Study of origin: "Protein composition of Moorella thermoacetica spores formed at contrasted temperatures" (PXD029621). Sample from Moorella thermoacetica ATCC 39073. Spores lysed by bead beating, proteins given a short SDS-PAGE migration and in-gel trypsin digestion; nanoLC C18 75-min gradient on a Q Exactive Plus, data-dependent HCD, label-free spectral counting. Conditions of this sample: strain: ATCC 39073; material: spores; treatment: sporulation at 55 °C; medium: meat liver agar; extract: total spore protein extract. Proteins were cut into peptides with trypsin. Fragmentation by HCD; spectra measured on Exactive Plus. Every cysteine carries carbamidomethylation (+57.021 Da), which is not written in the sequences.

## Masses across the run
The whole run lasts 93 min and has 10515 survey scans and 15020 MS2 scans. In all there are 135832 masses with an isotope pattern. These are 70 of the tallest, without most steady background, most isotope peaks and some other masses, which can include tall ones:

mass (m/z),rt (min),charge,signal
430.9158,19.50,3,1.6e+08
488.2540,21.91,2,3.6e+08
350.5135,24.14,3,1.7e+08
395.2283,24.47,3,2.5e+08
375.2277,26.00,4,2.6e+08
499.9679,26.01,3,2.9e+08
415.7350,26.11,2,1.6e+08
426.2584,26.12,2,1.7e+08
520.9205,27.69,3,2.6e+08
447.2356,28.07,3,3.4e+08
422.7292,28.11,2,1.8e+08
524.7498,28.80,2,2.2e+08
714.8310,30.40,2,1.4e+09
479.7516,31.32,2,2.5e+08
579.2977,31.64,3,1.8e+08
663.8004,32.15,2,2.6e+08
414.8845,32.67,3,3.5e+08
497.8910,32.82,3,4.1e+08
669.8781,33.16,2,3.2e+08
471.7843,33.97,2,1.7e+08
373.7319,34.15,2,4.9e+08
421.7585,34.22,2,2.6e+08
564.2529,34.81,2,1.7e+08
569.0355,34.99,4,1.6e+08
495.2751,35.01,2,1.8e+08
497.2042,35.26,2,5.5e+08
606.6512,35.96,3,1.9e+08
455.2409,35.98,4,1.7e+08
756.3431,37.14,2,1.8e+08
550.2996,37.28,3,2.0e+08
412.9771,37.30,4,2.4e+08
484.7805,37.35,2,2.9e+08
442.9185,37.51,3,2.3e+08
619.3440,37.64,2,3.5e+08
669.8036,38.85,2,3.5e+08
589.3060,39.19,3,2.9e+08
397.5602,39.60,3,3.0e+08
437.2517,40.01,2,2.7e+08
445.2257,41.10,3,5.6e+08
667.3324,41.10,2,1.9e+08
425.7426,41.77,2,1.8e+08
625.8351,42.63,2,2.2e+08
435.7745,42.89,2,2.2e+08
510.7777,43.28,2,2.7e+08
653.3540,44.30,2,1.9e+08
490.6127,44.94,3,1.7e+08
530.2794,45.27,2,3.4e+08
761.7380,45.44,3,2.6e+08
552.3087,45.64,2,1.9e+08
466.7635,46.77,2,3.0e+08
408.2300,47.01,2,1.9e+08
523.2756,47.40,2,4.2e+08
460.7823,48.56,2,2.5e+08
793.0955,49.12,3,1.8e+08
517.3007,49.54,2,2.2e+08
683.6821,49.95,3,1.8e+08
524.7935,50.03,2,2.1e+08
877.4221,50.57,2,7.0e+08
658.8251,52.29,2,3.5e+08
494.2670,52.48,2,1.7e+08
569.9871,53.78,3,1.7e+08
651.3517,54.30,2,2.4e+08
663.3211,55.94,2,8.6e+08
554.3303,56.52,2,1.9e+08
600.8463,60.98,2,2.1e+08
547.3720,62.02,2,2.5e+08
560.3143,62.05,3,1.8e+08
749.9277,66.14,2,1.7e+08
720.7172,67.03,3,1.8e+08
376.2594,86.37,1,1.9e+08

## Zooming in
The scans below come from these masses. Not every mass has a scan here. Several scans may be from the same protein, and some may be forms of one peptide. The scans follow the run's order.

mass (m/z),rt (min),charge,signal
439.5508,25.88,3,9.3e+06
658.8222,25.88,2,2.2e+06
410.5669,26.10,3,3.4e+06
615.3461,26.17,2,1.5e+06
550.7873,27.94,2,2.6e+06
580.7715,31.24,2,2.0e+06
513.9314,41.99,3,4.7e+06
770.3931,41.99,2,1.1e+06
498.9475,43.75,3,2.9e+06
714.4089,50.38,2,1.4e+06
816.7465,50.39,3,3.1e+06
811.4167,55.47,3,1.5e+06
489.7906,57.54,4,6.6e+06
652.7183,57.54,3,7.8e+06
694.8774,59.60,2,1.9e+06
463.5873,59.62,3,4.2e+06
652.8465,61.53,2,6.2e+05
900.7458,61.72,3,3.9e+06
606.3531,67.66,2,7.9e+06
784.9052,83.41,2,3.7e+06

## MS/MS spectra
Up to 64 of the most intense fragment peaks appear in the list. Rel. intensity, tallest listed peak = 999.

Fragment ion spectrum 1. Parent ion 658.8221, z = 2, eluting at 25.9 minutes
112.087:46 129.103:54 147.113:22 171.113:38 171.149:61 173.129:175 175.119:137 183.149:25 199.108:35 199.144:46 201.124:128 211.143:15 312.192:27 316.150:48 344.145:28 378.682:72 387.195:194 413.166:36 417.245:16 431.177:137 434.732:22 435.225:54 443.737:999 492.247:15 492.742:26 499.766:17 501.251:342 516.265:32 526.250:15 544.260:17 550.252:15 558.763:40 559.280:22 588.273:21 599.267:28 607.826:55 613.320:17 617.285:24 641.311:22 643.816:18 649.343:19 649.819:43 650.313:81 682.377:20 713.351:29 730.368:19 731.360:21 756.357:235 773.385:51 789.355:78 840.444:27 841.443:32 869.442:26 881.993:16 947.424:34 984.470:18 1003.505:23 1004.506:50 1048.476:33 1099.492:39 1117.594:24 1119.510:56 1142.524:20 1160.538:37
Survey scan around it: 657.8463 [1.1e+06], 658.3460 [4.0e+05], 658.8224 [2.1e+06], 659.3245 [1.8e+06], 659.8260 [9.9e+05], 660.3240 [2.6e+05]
Putative peptide: SLDDLPANCRR
Match confidence: almost certain
Other possibilities: nothing close
Source protein: Adenylosuccinate synthetase (purA, Q2RG43)
Assignments:
112.087 46 imm(R-NH3)
129.103 54 unknown
147.113 22 unknown
171.113 38 unknown
171.149 61 unknown
173.129 175 a2
175.119 137 y1
183.149 25 LP-CO internal
199.108 35 unknown
199.144 46 unknown
201.124 128 b2
211.143 15 LP internal
312.192 27 unknown
316.150 48 b3
344.145 28 LDD internal
378.682 72 y6-NH3 2+
387.195 194 y6 2+
413.166 36 b4-H2O
417.245 16 unknown
431.177 137 b4
434.732 22 unknown
435.225 54 y7-NH3 2+
443.737 999 y7 2+
492.247 15 y8-H2O 2+
492.742 26 y8-NH3 2+
499.766 17 unknown
501.251 342 y8 2+
516.265 32 a5
526.250 15 b5-H2O
544.260 17 b5
550.252 15 y9-NH3 2+
558.763 40 y9 2+
559.280 22 unknown
588.273 21 y4-NH3
599.267 28 PANCR internal
607.826 55 unknown
613.320 17 a6
617.285 24 unknown
641.311 22 b6
643.816 18 unknown
649.343 19 unknown
649.819 43 p-H2O 2+
650.313 81 p-NH3 2+
682.377 20 unknown
713.351 29 unknown
730.368 19 unknown
731.360 21 unknown
756.357 235 y6-NH3
773.385 51 y6
789.355 78 unknown
840.444 27 unknown
841.443 32 unknown
869.442 26 y7-NH3
881.993 16 unknown
947.424 34 unknown
984.470 18 y8-NH3
1003.505 23 unknown
1004.506 50 unknown
1048.476 33 unknown
1099.492 39 y9-NH3
1117.594 24 unknown
1119.510 56 unknown
1142.524 20 b10
1160.538 37 unknown
Probable co-eluting peptide: VVATGTPEEVCR, charge 2, m/z 659.33; its peaks: 199.144 [b2], 789.355 [y6], 947.424 [y8], 1048.476 [y9], 1119.510 [y10]

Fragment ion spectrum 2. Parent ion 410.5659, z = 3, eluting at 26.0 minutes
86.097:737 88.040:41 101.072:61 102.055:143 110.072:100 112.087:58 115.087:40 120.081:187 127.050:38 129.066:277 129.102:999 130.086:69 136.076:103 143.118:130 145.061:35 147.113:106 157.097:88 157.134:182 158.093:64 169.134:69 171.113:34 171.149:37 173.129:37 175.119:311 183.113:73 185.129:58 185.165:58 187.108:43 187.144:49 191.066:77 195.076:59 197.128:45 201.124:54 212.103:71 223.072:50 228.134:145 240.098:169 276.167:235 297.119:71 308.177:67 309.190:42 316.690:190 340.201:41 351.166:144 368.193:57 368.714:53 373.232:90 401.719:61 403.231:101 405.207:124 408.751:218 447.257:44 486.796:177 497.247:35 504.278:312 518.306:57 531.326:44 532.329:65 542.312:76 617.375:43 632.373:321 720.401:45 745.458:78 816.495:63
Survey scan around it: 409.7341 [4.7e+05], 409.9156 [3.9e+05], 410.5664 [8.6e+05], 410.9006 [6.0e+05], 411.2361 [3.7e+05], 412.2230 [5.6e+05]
Putative peptide: EQGVAIKVETR
Match confidence: almost certain
Other possibilities: nothing close
Source protein: PTS system D-fructose-specific IIB component (F1P-forming), Frc family / PTS system D-fructose-specific IIC component (F1P-forming), Frc family (Moth_0013, Q2RMI6)
Assignments:
86.097 737 imm(L/I)
88.040 41 unknown
101.072 61 imm(Q)
102.055 143 a1
110.072 100 unknown
112.087 58 imm(R-NH3)
115.087 40 unknown
120.081 187 unknown
127.050 38 unknown
129.066 277 unknown
129.102 999 GV-CO internal
130.086 69 unknown
136.076 103 unknown
143.118 130 VA-CO internal
145.061 35 unknown
147.113 106 unknown
157.097 88 GV internal
157.134 182 AI-CO internal
158.093 64 y1-NH3
169.134 69 unknown
171.113 34 VA internal
171.149 37 unknown
173.129 37 unknown
175.119 311 y1
183.113 73 unknown
185.129 58 AI internal
185.165 58 unknown
187.108 43 unknown
187.144 49 unknown
191.066 77 unknown
195.076 59 unknown
197.128 45 unknown
201.124 54 unknown
212.103 71 unknown
223.072 50 unknown
228.134 145 GVA internal
240.098 169 b2-H2O
276.167 235 y2
297.119 71 b3-H2O
308.177 67 y5-NH3 2+
309.190 42 unknown
316.690 190 y5 2+
340.201 41 unknown
351.166 144 unknown
368.193 57 unknown
368.714 53 unknown
373.232 90 y6 2+
401.719 61 unknown
403.231 101 unknown
405.207 124 y3
408.751 218 y7 2+
447.257 44 unknown
486.796 177 y9 2+
497.247 35 unknown
504.278 312 y4
518.306 57 unknown
531.326 44 unknown
532.329 65 unknown
542.312 76 y10-NH3 2+
617.375 43 unknown
632.373 321 y5
720.401 45 unknown
745.458 78 y6
816.495 63 y7

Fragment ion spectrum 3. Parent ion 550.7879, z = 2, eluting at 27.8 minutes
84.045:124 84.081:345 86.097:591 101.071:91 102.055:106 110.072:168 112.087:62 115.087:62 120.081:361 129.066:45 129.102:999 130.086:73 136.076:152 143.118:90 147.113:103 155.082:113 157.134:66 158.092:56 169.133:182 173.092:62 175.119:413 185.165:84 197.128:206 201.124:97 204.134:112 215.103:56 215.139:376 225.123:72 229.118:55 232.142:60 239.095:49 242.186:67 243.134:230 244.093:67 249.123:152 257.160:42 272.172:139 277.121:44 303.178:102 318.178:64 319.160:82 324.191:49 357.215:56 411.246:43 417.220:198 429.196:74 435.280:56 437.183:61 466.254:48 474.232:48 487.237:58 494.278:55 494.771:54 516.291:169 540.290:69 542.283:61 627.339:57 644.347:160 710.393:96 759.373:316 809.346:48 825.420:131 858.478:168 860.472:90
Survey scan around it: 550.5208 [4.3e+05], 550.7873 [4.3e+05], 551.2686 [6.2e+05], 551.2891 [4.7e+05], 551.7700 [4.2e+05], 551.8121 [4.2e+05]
Putative peptide: ELVDQVNAGR
Match confidence: almost certain
Other possibilities: nothing close
Source protein: Glutamate 5-kinase (proB, Q2RKZ7)
Assignments:
84.045 124 imm(E-H2O)
84.081 345 unknown
86.097 591 imm(L/I)
101.071 91 imm(Q)
102.055 106 a1
110.072 168 unknown
112.087 62 imm(R-NH3)
115.087 62 unknown
120.081 361 unknown
129.066 45 unknown
129.102 999 unknown
130.086 73 unknown
136.076 152 unknown
143.118 90 unknown
147.113 103 unknown
155.082 113 unknown
157.134 66 unknown
158.092 56 y1-NH3
169.133 182 unknown
173.092 62 unknown
175.119 413 y1
185.165 84 unknown
197.128 206 unknown
201.124 97 unknown
204.134 112 unknown
215.103 56 unknown
215.139 376 a2
225.123 72 b2-H2O
229.118 55 unknown
232.142 60 y2
239.095 49 unknown
242.186 67 unknown
243.134 230 b2
244.093 67 unknown
249.123 152 unknown
257.160 42 unknown
272.172 139 unknown
277.121 44 unknown
303.178 102 y3
318.178 64 unknown
319.160 82 unknown
324.191 49 b3-H2O
357.215 56 unknown
411.246 43 unknown
417.220 198 y4
429.196 74 unknown
435.280 56 unknown
437.183 61 unknown
466.254 48 unknown
474.232 48 unknown
487.237 58 unknown
494.278 55 unknown
494.771 54 unknown
516.291 169 y5
540.290 69 unknown
542.283 61 unknown
627.339 57 unknown
644.347 160 y6
710.393 96 unknown
759.373 316 y7
809.346 48 unknown
825.420 131 unknown
858.478 168 unknown
860.472 90 unknown

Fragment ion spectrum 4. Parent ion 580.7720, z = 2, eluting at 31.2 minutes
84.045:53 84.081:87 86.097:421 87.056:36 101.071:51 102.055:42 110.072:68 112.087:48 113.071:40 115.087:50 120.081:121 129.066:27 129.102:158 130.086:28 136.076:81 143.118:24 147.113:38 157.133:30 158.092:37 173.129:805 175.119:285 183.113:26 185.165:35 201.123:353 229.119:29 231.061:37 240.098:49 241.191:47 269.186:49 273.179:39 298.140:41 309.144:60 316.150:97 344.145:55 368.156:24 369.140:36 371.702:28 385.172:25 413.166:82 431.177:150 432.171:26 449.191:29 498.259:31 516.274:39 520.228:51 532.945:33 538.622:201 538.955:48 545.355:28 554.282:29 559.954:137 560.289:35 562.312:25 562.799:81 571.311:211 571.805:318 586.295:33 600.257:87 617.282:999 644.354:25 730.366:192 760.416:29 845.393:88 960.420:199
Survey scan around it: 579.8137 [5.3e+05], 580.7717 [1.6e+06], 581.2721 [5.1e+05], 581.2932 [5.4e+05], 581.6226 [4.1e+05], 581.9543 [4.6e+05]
Against scan 1, this peptide measures about 156.10 Da lighter. Recurring here: scan 1's b2, b3, b4 and y1. Shifted by that mass, divided by the ion's charge: that scan's y6 to 617.282 (y5 here), y6 2+ to 309.144 (y5 2+ here).
Putative peptide: SLDDLPANCR
Match confidence: almost certain
Other possibilities: nothing close
Source protein: Adenylosuccinate synthetase (purA, Q2RG43)
Assignments:
84.045 53 unknown
84.081 87 unknown
86.097 421 imm(L/I)
87.056 36 imm(N)
101.071 51 unknown
102.055 42 unknown
110.072 68 unknown
112.087 48 imm(R-NH3)
113.071 40 unknown
115.087 50 unknown
120.081 121 unknown
129.066 27 unknown
129.102 158 unknown
130.086 28 unknown
136.076 81 unknown
143.118 24 unknown
147.113 38 unknown
157.133 30 unknown
158.092 37 y1-NH3
173.129 805 a2
175.119 285 y1
183.113 26 b2-H2O
185.165 35 unknown
201.123 353 b2
229.119 29 LD internal
231.061 37 DD internal
240.098 49 unknown
241.191 47 unknown
269.186 49 unknown
273.179 39 unknown
298.140 41 b3-H2O
309.144 60 y5 2+
316.150 97 b3
344.145 55 LDD internal
368.156 24 unknown
369.140 36 unknown
371.702 28 unknown
385.172 25 unknown
413.166 82 b4-H2O
431.177 150 b4
432.171 26 y3-NH3
449.191 29 y3
498.259 31 unknown
516.274 39 unknown
520.228 51 y4
532.945 33 unknown
538.622 201 unknown
538.955 48 unknown
545.355 28 unknown
554.282 29 unknown
559.954 137 unknown
560.289 35 unknown
562.312 25 unknown
562.799 81 unknown
571.311 211 unknown
571.805 318 unknown
586.295 33 unknown
600.257 87 y5-NH3
617.282 999 y5
644.354 25 unknown
730.366 192 y6
760.416 29 unknown
845.393 88 y7
960.420 199 y8

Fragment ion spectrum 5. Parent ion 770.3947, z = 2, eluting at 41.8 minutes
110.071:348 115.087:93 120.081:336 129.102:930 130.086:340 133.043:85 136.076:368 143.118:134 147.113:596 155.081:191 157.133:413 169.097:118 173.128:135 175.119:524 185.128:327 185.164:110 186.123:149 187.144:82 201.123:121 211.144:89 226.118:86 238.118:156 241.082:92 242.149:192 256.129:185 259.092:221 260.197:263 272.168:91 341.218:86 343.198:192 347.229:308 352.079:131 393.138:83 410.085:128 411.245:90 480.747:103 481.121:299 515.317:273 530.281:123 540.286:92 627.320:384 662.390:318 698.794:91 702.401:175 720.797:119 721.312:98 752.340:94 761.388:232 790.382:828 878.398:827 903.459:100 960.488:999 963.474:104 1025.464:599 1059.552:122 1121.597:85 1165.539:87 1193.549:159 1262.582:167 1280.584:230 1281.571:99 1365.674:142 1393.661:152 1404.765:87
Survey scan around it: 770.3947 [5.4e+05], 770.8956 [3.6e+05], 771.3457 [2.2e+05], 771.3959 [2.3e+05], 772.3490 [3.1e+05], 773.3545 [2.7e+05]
Putative peptide: YRGTVGEDFPASLK
Match confidence: highly likely
Other possibilities: nothing close
Source protein: Adenylosuccinate synthetase (purA, Q2RG43)
Assignments:
110.071 348 unknown
115.087 93 unknown
120.081 336 imm(F)
129.102 930 y1-H2O
130.086 340 y1-NH3
133.043 85 unknown
136.076 368 imm(Y)
143.118 134 unknown
147.113 596 y1
155.081 191 unknown
157.133 413 unknown
169.097 118 unknown
173.128 135 unknown
175.119 524 unknown
185.128 327 unknown
185.164 110 unknown
186.123 149 unknown
187.144 82 unknown
201.123 121 unknown
211.144 89 unknown
226.118 86 unknown
238.118 156 PAS-H2O internal
241.082 92 unknown
242.149 192 unknown
256.129 185 PAS internal
259.092 221 unknown
260.197 263 y2
272.168 91 unknown
341.218 86 unknown
343.198 192 unknown
347.229 308 y3
352.079 131 unknown
393.138 83 unknown
410.085 128 unknown
411.245 90 unknown
480.747 103 unknown
481.121 299 unknown
515.317 273 y5
530.281 123 unknown
540.286 92 unknown
627.320 384 unknown
662.390 318 y6
698.794 91 unknown
702.401 175 unknown
720.797 119 unknown
721.312 98 unknown
752.340 94 unknown
761.388 232 p-H2O 2+
790.382 828 unknown
878.398 827 b8
903.459 100 unknown
960.488 999 unknown
963.474 104 y9
1025.464 599 b9
1059.552 122 unknown
1121.597 85 unknown
1165.539 87 unknown
1193.549 159 b11
1262.582 167 b12-H2O
1280.584 230 b12
1281.571 99 unknown
1365.674 142 a13
1393.661 152 b13
1404.765 87 unknown

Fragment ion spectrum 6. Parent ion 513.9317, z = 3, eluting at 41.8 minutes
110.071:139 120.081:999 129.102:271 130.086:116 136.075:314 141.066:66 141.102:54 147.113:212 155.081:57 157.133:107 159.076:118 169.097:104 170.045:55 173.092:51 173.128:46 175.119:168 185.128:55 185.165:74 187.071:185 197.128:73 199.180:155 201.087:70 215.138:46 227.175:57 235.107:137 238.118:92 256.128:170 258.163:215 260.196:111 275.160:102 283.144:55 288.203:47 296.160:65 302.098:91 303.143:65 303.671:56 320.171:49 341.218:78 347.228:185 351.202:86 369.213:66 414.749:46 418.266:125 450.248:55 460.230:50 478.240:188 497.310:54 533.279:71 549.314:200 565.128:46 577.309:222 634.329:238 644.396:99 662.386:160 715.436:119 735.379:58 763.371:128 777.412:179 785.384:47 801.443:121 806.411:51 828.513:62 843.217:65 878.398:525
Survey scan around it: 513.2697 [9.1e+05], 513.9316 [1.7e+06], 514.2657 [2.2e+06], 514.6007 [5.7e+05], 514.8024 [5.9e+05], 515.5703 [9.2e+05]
Same neutral mass as scan 5, at another charge and at about the same time. Shared peaks include scan 5's b8, y1, y2, y3 and y6.
Putative peptide: YRGTVGEDFPASLK
Match confidence: almost certain
Other possibilities: nothing close
Source protein: Adenylosuccinate synthetase (purA, Q2RG43)
Assignments:
110.071 139 unknown
120.081 999 imm(F)
129.102 271 y1-H2O
130.086 116 y1-NH3
136.075 314 imm(Y)
141.066 66 GT-H2O internal
141.102 54 PA-CO internal
147.113 212 y1
155.081 57 unknown
157.133 107 unknown
159.076 118 GT internal
169.097 104 PA internal
170.045 55 unknown
173.092 51 unknown
173.128 46 unknown
175.119 168 unknown
185.128 55 unknown
185.165 74 unknown
187.071 185 GE internal
197.128 73 unknown
199.180 155 unknown
201.087 70 unknown
215.138 46 unknown
227.175 57 unknown
235.107 137 unknown
238.118 92 PAS-H2O internal
256.128 170 PAS internal
258.163 215 y5 2+
260.196 111 y2
275.160 102 unknown
283.144 55 unknown
288.203 47 unknown
296.160 65 unknown
302.098 91 GED internal
303.143 65 b2-NH3
303.671 56 unknown
320.171 49 b2
341.218 78 unknown
347.228 185 y3
351.202 86 unknown
369.213 66 PASL internal
414.749 46 unknown
418.266 125 y4
450.248 55 a4
460.230 50 b4-H2O
478.240 188 b4
497.310 54 y5-H2O
533.279 71 unknown
549.314 200 a5
565.128 46 unknown
577.309 222 b5
634.329 238 b6
644.396 99 unknown
662.386 160 y6
715.436 119 unknown
735.379 58 a7
763.371 128 b7
777.412 179 y7
785.384 47 unknown
801.443 121 unknown
806.411 51 unknown
828.513 62 unknown
843.217 65 unknown
878.398 525 b8

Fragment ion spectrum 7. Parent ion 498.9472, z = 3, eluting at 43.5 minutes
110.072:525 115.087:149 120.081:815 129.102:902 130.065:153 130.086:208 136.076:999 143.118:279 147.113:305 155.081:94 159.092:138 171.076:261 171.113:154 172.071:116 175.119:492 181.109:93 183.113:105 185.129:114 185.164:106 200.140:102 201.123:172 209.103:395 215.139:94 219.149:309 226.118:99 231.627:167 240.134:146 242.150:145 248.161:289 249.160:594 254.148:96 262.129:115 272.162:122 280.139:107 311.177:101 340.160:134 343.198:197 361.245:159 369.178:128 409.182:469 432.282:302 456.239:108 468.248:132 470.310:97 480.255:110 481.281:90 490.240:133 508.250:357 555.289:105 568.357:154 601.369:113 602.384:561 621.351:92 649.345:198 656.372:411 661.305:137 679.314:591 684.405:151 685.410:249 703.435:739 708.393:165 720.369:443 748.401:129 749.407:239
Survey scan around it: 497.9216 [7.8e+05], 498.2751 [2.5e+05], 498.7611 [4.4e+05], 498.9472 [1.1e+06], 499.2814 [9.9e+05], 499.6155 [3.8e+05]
Putative peptide: HAAEVNGLTGIALTK
Match confidence: almost certain
Other possibilities: nothing close
Source protein: Adenylosuccinate synthetase (purA, Q2RG43)
Assignments:
110.072 525 imm(H)
115.087 149 unknown
120.081 815 unknown
129.102 902 y1-H2O
130.065 153 unknown
130.086 208 y1-NH3
136.076 999 unknown
143.118 279 unknown
147.113 305 y1
155.081 94 unknown
159.092 138 unknown
171.076 261 unknown
171.113 154 unknown
172.071 116 unknown
175.119 492 unknown
181.109 93 a2
183.113 105 unknown
185.129 114 unknown
185.164 106 unknown
200.140 102 unknown
201.123 172 unknown
209.103 395 b2
215.139 94 unknown
219.149 309 unknown
226.118 99 unknown
231.627 167 unknown
240.134 146 unknown
242.150 145 GIA internal
248.161 289 y2
249.160 594 unknown
254.148 96 GLT-H2O internal
262.129 115 b3-H2O
272.162 122 GLT internal
280.139 107 b3
311.177 101 unknown
340.160 134 b7 2+
343.198 197 TGIA internal
361.245 159 y3
369.178 128 unknown
409.182 469 b4
432.282 302 y4
456.239 108 unknown
468.248 132 unknown
470.310 97 unknown
480.255 110 a5
481.281 90 unknown
490.240 133 b5-H2O
508.250 357 b5
555.289 105 unknown
568.357 154 unknown
601.369 113 unknown
602.384 561 y6
621.351 92 unknown
649.345 198 unknown
656.372 411 unknown
661.305 137 b7-H2O
679.314 591 b7
684.405 151 unknown
685.410 249 unknown
703.435 739 y7
708.393 165 unknown
720.369 443 unknown
748.401 129 unknown
749.407 239 unknown

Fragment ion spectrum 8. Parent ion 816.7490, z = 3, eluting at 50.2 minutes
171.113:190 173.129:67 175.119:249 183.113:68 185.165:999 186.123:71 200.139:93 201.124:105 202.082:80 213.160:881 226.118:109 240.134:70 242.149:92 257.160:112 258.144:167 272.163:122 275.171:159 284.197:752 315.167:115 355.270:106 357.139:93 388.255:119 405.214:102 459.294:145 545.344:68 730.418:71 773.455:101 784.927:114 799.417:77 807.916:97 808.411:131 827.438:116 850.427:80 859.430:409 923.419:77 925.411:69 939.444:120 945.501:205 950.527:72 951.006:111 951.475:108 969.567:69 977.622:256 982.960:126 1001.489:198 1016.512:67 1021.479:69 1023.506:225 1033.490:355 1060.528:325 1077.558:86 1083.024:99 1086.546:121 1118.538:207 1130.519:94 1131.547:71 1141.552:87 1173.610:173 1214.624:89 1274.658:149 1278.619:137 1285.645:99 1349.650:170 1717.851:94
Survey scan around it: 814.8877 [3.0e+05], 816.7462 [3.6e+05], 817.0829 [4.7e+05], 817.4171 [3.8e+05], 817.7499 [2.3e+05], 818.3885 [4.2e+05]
Putative peptide: IVAVTSCPTGIAHTYM[Oxidation]AAEALQK
Match confidence: almost certain
Other possibilities: nothing close
Source protein: PTS system D-fructose-specific IIB component (F1P-forming), Frc family / PTS system D-fructose-specific IIC component (F1P-forming), Frc family (Moth_0013, Q2RMI6)
Assignments:
171.113 190 VA internal
173.129 67 VT-CO internal
175.119 249 unknown
183.113 68 VT-H2O internal
185.165 999 a2
186.123 71 unknown
200.139 93 unknown
201.124 105 VT internal
202.082 80 unknown
213.160 881 b2
226.118 109 unknown
240.134 70 unknown
242.149 92 LQ internal
257.160 112 y2-H2O
258.144 167 y2-NH3
272.163 122 AVT internal
275.171 159 y2
284.197 752 b3
315.167 115 unknown
355.270 106 unknown
357.139 93 unknown
388.255 119 y3
405.214 102 unknown
459.294 145 y4
545.344 68 unknown
730.418 71 y7
773.455 101 unknown
784.927 114 unknown
799.417 77 unknown
807.916 97 unknown
808.411 131 unknown
827.438 116 y16-CH4SO 2+
850.427 80 y16-H2O 2+
859.430 409 y16 2+
923.419 77 unknown
925.411 69 unknown
939.444 120 y17 2+
945.501 205 unknown
950.527 72 unknown
951.006 111 unknown
951.475 108 unknown
969.567 69 unknown
977.622 256 unknown
982.960 126 y18 2+
1001.489 198 y19-CH4SO 2+
1016.512 67 unknown
1021.479 69 unknown
1023.506 225 unknown
1033.490 355 y19 2+
1060.528 325 unknown
1077.558 86 y10-CH4SO
1083.024 99 y20 2+
1086.546 121 y21-CH4SO 2+
1118.538 207 y21 2+
1130.519 94 unknown
1131.547 71 unknown
1141.552 87 y10
1173.610 173 unknown
1214.624 89 unknown
1274.658 149 unknown
1278.619 137 y11
1285.645 99 y12-CH4SO
1349.650 170 y12
1717.851 94 y16

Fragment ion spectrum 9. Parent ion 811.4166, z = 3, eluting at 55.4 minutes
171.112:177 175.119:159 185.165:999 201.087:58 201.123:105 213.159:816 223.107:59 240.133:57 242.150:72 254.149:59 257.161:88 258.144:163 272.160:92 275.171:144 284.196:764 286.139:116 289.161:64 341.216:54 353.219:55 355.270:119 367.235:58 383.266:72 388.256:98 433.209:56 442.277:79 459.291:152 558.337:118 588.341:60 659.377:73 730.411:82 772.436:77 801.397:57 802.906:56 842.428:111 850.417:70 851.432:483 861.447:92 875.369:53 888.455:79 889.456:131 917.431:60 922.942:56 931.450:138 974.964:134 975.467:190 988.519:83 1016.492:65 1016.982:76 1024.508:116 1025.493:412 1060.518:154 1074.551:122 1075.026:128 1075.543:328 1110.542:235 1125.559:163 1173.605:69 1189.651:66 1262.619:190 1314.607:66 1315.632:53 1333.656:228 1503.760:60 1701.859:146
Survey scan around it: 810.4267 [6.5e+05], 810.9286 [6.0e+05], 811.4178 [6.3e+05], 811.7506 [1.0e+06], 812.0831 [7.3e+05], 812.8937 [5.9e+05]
Against scan 8, this peptide measures about 16.00 Da lighter. Shared peaks include that scan's b2, b3, y2, y3, y4 and y7. Shifted by that mass, divided by the ion's charge: that scan's y10 to 1125.559, y11 to 1262.619, y12 to 1333.656, y16 to 1701.859, y16 2+ to 851.432.
Putative peptide: IVAVTSCPTGIAHTYMAAEALQK
Match confidence: almost certain
Other possibilities: nothing close
Source protein: PTS system D-fructose-specific IIB component (F1P-forming), Frc family / PTS system D-fructose-specific IIC component (F1P-forming), Frc family (Moth_0013, Q2RMI6)
Assignments:
171.112 177 VA internal
175.119 159 unknown
185.165 999 a2
201.087 58 AE internal
201.123 105 VT internal
213.159 816 b2
223.107 59 unknown
240.133 57 unknown
242.150 72 LQ internal
254.149 59 AVT-H2O internal
257.161 88 y2-H2O
258.144 163 y2-NH3
272.160 92 AVT internal
275.171 144 y2
284.196 764 b3
286.139 116 unknown
289.161 64 unknown
341.216 54 unknown
353.219 55 unknown
355.270 119 a4
367.235 58 unknown
383.266 72 b4
388.256 98 y3
433.209 56 unknown
442.277 79 unknown
459.291 152 y4
558.337 118 unknown
588.341 60 unknown
659.377 73 y6
730.411 82 y7
772.436 77 unknown
801.397 57 unknown
802.906 56 y15 2+
842.428 111 y16-H2O 2+
850.417 70 unknown
851.432 483 y16 2+
861.447 92 y8
875.369 53 unknown
888.455 79 unknown
889.456 131 unknown
917.431 60 unknown
922.942 56 unknown
931.450 138 y17 2+
974.964 134 y18 2+
975.467 190 y18 2+ iso1
988.519 83 unknown
1016.492 65 y19-H2O 2+
1016.982 76 y19-NH3 2+
1024.508 116 y9
1025.493 412 y19 2+
1060.518 154 unknown
1074.551 122 unknown
1075.026 128 y20 2+
1075.543 328 unknown
1110.542 235 y21 2+
1125.559 163 y10
1173.605 69 unknown
1189.651 66 unknown
1262.619 190 y11
1314.607 66 unknown
1315.632 53 unknown
1333.656 228 y12
1503.760 60 y14
1701.859 146 y16
Probable co-eluting peptide: GVEFISVNTDAQALR, charge 2, m/z 810.42; its peaks: 175.119 [y1], 286.139 [b3], 433.209 [b4], 558.337 [y5], 888.455 [y8], 1074.551 [y10]

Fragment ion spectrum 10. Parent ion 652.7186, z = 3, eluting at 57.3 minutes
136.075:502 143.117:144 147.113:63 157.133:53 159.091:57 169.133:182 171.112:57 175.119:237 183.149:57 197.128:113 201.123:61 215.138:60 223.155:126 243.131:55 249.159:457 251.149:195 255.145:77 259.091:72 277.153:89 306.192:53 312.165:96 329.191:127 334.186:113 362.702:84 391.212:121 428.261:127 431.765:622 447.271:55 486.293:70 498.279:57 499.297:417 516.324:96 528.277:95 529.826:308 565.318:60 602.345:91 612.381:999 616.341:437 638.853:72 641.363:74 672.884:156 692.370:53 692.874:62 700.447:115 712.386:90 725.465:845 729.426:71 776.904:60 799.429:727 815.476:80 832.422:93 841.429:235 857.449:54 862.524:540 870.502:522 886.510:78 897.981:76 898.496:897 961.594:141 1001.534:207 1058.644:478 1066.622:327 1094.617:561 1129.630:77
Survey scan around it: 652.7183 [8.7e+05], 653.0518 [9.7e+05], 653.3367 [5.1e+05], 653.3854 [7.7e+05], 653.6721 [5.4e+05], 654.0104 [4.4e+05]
Putative peptide: RLEELTGVPVHLIAVGPR
Match confidence: almost certain
Other possibilities: nothing close
Source protein: Adenylosuccinate synthetase (purA, Q2RG43)
Assignments:
136.075 502 unknown
143.117 144 AV-CO internal
147.113 63 unknown
157.133 53 unknown
159.091 57 unknown
169.133 182 VP-CO internal
171.112 57 AV internal
175.119 237 y1
183.149 57 unknown
197.128 113 VP internal
201.123 61 unknown
215.138 60 LT internal
223.155 126 HL-CO internal
243.131 55 LE internal
249.159 457 unknown
251.149 195 HL internal
255.145 77 y2-NH3
259.091 72 EE internal
277.153 89 unknown
306.192 53 unknown
312.165 96 y3-NH3
329.191 127 y3
334.186 113 PVH internal
362.702 84 b6-H2O 2+
391.212 121 b7-H2O 2+
428.261 127 y4
431.765 622 y8 2+
447.271 55 PVHL internal
486.293 70 unknown
498.279 57 b9 2+
499.297 417 y5
516.324 96 unknown
528.277 95 b4
529.826 308 y10 2+
565.318 60 unknown
602.345 91 unknown
612.381 999 y6
616.341 437 b11 2+
638.853 72 unknown
641.363 74 b5
672.884 156 b12 2+
692.370 53 unknown
692.874 62 unknown
700.447 115 unknown
712.386 90 unknown
725.465 845 y7
729.426 71 b13 2+
776.904 60 unknown
799.429 727 b7
815.476 80 unknown
832.422 93 unknown
841.429 235 unknown
857.449 54 unknown
862.524 540 y8
870.502 522 a8
886.510 78 unknown
897.981 76 unknown
898.496 897 b8
961.594 141 y9
1001.534 207 unknown
1058.644 478 y10
1066.622 327 a10
1094.617 561 b10
1129.630 77 unknown
Probable co-eluting peptide: YIEEFFKDADALNVKR, charge 3, m/z 653.34; its peaks: 277.153 [b2], 516.324 [y4], 700.447 [y6], 815.476 [y7], 886.510 [y8], 1001.534 [y9], 1129.630 [y10]

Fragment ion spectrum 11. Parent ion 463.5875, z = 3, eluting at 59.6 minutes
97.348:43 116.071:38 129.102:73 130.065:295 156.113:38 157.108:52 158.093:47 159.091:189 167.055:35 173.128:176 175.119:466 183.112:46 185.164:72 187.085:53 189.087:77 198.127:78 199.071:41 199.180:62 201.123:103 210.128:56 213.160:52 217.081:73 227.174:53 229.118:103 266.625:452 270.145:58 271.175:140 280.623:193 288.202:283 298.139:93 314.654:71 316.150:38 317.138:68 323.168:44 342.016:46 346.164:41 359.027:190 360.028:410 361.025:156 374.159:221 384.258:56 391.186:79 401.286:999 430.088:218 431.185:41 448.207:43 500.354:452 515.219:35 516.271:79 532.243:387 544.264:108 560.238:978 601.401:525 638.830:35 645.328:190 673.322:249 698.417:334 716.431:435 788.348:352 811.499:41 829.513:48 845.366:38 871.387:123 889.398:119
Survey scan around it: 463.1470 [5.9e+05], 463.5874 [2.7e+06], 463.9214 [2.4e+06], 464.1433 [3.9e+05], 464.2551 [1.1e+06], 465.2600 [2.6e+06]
Putative peptide: RCGWLDTVILR
Match confidence: almost certain
Other possibilities: nothing close
Source protein: Adenylosuccinate synthetase (purA, Q2RG43)
Assignments:
97.348 43 unknown
116.071 38 unknown
129.102 73 unknown
130.065 295 unknown
156.113 38 unknown
157.108 52 y1-H2O
158.093 47 y1-NH3
159.091 189 imm(W)
167.055 35 unknown
173.128 176 TV-CO internal
175.119 466 y1
183.112 46 TV-H2O internal
185.164 72 VI-CO internal
187.085 53 unknown
189.087 77 DT-CO internal
198.127 78 unknown
199.071 41 DT-H2O internal
199.180 62 IL-CO internal
201.123 103 TV internal
210.128 56 unknown
213.160 52 VI internal
217.081 73 DT internal
227.174 53 IL internal
229.118 103 LD internal
266.625 452 unknown
270.145 58 unknown
271.175 140 y2-NH3
280.623 193 b4 2+
288.202 283 y2
298.139 93 DTV-H2O internal
314.654 71 unknown
316.150 38 DTV internal
317.138 68 b2
323.168 44 unknown
342.016 46 unknown
346.164 41 a3
359.027 190 unknown
360.028 410 unknown
361.025 156 unknown
374.159 221 b3
384.258 56 y3-NH3
391.186 79 unknown
401.286 999 y3
430.088 218 unknown
431.185 41 unknown
448.207 43 unknown
500.354 452 y4
515.219 35 unknown
516.271 79 unknown
532.243 387 a4
544.264 108 unknown
560.238 978 b4
601.401 525 y5
638.830 35 unknown
645.328 190 a5
673.322 249 b5
698.417 334 y6-H2O
716.431 435 y6
788.348 352 b6
811.499 41 y7-H2O
829.513 48 y7
845.366 38 unknown
871.387 123 b7-H2O
889.398 119 b7

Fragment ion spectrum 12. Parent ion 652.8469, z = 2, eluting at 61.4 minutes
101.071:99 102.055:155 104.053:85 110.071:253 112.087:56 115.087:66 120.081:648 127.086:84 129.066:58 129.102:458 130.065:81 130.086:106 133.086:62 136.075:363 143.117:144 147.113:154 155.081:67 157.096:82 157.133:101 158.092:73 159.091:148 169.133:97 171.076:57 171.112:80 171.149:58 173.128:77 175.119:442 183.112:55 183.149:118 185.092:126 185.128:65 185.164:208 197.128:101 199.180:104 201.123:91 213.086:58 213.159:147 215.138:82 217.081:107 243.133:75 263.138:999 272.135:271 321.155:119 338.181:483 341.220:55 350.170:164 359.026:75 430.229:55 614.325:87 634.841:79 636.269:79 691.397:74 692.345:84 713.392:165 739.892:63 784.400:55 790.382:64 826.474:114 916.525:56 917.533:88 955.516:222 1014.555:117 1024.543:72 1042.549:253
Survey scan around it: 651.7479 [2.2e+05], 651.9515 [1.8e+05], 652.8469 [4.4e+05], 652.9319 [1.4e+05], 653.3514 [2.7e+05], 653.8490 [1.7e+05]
Putative peptide: RDQTIVLESPF
Match confidence: almost certain
Other possibilities: nothing close
Source protein: Adenylosuccinate synthetase (purA, Q2RG43)
Assignments:
101.071 99 imm(Q)
102.055 155 imm(E)
104.053 85 unknown
110.071 253 unknown
112.087 56 imm(R-NH3)
115.087 66 unknown
120.081 648 imm(F)
127.086 84 unknown
129.066 58 unknown
129.102 458 unknown
130.065 81 unknown
130.086 106 unknown
133.086 62 unknown
136.075 363 unknown
143.117 144 unknown
147.113 154 unknown
155.081 67 unknown
157.096 82 unknown
157.133 101 unknown
158.092 73 unknown
159.091 148 unknown
169.133 97 unknown
171.076 57 unknown
171.112 80 unknown
171.149 58 unknown
173.128 77 unknown
175.119 442 unknown
183.112 55 unknown
183.149 118 unknown
185.092 126 unknown
185.128 65 unknown
185.164 208 unknown
197.128 101 unknown
199.180 104 unknown
201.123 91 unknown
213.086 58 unknown
213.159 147 unknown
215.138 82 unknown
217.081 107 unknown
243.133 75 unknown
263.138 999 y2
272.135 271 b2
321.155 119 unknown
338.181 483 unknown
341.220 55 unknown
350.170 164 y3
359.026 75 unknown
430.229 55 unknown
614.325 87 b5
634.841 79 unknown
636.269 79 unknown
691.397 74 unknown
692.345 84 unknown
713.392 165 b6
739.892 63 unknown
784.400 55 unknown
790.382 64 unknown
826.474 114 b7
916.525 56 unknown
917.533 88 unknown
955.516 222 b8
1014.555 117 a9
1024.543 72 b9-H2O
1042.549 253 b9

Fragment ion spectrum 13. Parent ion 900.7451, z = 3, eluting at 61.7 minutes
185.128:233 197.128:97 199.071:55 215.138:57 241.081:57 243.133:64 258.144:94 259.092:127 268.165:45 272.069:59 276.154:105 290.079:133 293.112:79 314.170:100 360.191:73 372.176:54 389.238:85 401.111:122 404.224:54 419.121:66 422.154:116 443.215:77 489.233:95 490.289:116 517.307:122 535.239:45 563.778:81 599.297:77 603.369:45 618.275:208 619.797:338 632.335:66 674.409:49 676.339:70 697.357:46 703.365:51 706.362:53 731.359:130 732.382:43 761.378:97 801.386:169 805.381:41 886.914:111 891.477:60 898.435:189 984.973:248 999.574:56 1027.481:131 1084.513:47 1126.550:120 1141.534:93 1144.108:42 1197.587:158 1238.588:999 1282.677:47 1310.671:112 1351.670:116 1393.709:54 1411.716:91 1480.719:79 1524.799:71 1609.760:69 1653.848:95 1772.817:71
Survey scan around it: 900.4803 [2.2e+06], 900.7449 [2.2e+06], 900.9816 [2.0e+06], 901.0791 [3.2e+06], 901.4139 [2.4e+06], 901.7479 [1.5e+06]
Putative peptide: ALEECEPVYEELPGWHEDITGAR
Match confidence: almost certain
Other possibilities: nothing close
Source protein: Adenylosuccinate synthetase (purA, Q2RG43)
Assignments:
185.128 233 b2
197.128 97 PV internal
199.071 55 unknown
215.138 57 IT internal
241.081 57 EE-H2O internal
243.133 64 LE internal
258.144 94 unknown
259.092 127 EE internal
268.165 45 LPG internal
272.069 59 EC-H2O internal
276.154 105 unknown
290.079 133 EC internal
293.112 79 YE internal
314.170 100 b3
360.191 73 PVY internal
372.176 54 LEE internal
389.238 85 unknown
401.111 122 EEC-H2O internal
404.224 54 y4
419.121 66 EEC internal
422.154 116 YEE internal
443.215 77 b4
489.233 95 EPVY internal
490.289 116 unknown
517.307 122 y5
535.239 45 YEEL internal
563.778 81 unknown
599.297 77 unknown
603.369 45 unknown
618.275 208 PVYEE internal
619.797 338 y11 2+
632.335 66 y6
674.409 49 unknown
676.339 70 y12 2+
697.357 46 unknown
703.365 51 unknown
706.362 53 unknown
731.359 130 PVYEEL internal
732.382 43 unknown
761.378 97 y7
801.386 169 unknown
805.381 41 y14 2+
886.914 111 y15 2+
891.477 60 unknown
898.435 189 y8
984.973 248 y17 2+
999.574 56 unknown
1027.481 131 unknown
1084.513 47 y9
1126.550 120 unknown
1141.534 93 y10
1144.108 42 unknown
1197.587 158 unknown
1238.588 999 y11
1282.677 47 unknown
1310.671 112 unknown
1351.670 116 y12
1393.709 54 unknown
1411.716 91 unknown
1480.719 79 y13
1524.799 71 unknown
1609.760 69 y14
1653.848 95 unknown
1772.817 71 y15

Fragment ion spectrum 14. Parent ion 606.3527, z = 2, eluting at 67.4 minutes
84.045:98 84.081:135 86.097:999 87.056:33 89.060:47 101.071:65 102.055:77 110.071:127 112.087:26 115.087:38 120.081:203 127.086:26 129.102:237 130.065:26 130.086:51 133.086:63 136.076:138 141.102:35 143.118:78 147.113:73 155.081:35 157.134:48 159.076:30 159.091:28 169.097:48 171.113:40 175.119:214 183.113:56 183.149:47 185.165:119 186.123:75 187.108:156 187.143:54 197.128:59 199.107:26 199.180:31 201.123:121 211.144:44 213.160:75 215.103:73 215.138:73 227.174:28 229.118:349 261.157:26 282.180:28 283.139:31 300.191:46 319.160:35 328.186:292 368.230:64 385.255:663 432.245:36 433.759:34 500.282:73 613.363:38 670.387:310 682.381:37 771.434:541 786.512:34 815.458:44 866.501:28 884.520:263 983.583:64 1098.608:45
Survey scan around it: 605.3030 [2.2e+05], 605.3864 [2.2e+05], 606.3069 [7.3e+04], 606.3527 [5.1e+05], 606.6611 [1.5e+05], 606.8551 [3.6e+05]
Putative peptide: LDVLTGLDPLR
Match confidence: almost certain
Other possibilities: nothing close
Source protein: Adenylosuccinate synthetase (purA, Q2RG43)
Assignments:
84.045 98 unknown
84.081 135 unknown
86.097 999 imm(L/I)
87.056 33 unknown
89.060 47 unknown
101.071 65 unknown
102.055 77 unknown
110.071 127 unknown
112.087 26 imm(R-NH3)
115.087 38 unknown
120.081 203 unknown
127.086 26 unknown
129.102 237 unknown
130.065 26 unknown
130.086 51 unknown
133.086 63 unknown
136.076 138 unknown
141.102 35 unknown
143.118 78 GL-CO internal
147.113 73 unknown
155.081 35 unknown
157.134 48 unknown
159.076 30 TG internal
159.091 28 unknown
169.097 48 unknown
171.113 40 GL internal
175.119 214 y1
183.113 56 unknown
183.149 47 PL-CO internal
185.165 119 VL-CO internal
186.123 75 unknown
187.108 156 DV-CO internal
187.143 54 LT-CO internal
197.128 59 LT-H2O internal
199.107 26 unknown
199.180 31 unknown
201.123 121 a2
211.144 44 PL internal
213.160 75 VL internal
215.103 73 DV internal
215.138 73 LT internal
227.174 28 unknown
229.118 349 b2
261.157 26 unknown
282.180 28 unknown
283.139 31 unknown
300.191 46 a3
319.160 35 unknown
328.186 292 b3
368.230 64 y3-NH3
385.255 663 y3
432.245 36 unknown
433.759 34 y8-H2O 2+
500.282 73 y4
613.363 38 y5
670.387 310 y6
682.381 37 unknown
771.434 541 y7
786.512 34 unknown
815.458 44 unknown
866.501 28 y8-H2O
884.520 263 y8
983.583 64 y9
1098.608 45 y10

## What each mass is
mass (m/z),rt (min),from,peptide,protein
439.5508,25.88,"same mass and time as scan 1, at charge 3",SLDDLPANCRR,purA
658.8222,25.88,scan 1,SLDDLPANCRR,purA
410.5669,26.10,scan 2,EQGVAIKVETR,"PTS system D-fructose-specific IIB component (F1P-forming), Frc family / PTS system D-fructose-specific IIC component (F1P-forming), Frc family (Q2RMI6)"
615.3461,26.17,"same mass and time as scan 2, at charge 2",EQGVAIKVETR,"PTS system D-fructose-specific IIB component (F1P-forming), Frc family / PTS system D-fructose-specific IIC component (F1P-forming), Frc family (Q2RMI6)"
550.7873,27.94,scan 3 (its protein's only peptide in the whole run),ELVDQVNAGR,proB (rests on one peptide)
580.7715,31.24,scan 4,SLDDLPANCR,purA
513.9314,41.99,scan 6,YRGTVGEDFPASLK,purA
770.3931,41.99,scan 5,YRGTVGEDFPASLK,purA
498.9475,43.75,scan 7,HAAEVNGLTGIALTK,purA
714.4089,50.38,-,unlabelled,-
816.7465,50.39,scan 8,IVAVTSCPTGIAHTYM[Oxidation]AAEALQK,"PTS system D-fructose-specific IIB component (F1P-forming), Frc family / PTS system D-fructose-specific IIC component (F1P-forming), Frc family (Q2RMI6)"
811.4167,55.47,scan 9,IVAVTSCPTGIAHTYMAAEALQK,"PTS system D-fructose-specific IIB component (F1P-forming), Frc family / PTS system D-fructose-specific IIC component (F1P-forming), Frc family (Q2RMI6)"
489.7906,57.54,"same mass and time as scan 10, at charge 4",RLEELTGVPVHLIAVGPR,purA
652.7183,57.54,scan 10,RLEELTGVPVHLIAVGPR,purA
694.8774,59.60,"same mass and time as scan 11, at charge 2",RCGWLDTVILR,purA
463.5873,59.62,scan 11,RCGWLDTVILR,purA
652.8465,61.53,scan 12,RDQTIVLESPF,purA
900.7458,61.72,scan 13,ALEECEPVYEELPGWHEDITGAR,purA
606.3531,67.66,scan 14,LDVLTGLDPLR,purA
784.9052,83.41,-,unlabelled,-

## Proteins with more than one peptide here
- Scans 1, 4, 5, 6, 7, 10, 11, 12, 13 and 14: 9 peptides of Adenylosuccinate synthetase (purA, Q2RG43). These scans cover residues 305-341, 348-395 and 399-427 of its 427 residues.
- Scans 2, 8 and 9: 2 peptides of PTS system D-fructose-specific IIB component (F1P-forming), Frc family / PTS system D-fructose-specific IIC component (F1P-forming), Frc family (Moth_0013, Q2RMI6). These scans cover residues 4-26 and 30-40 of its 462 residues.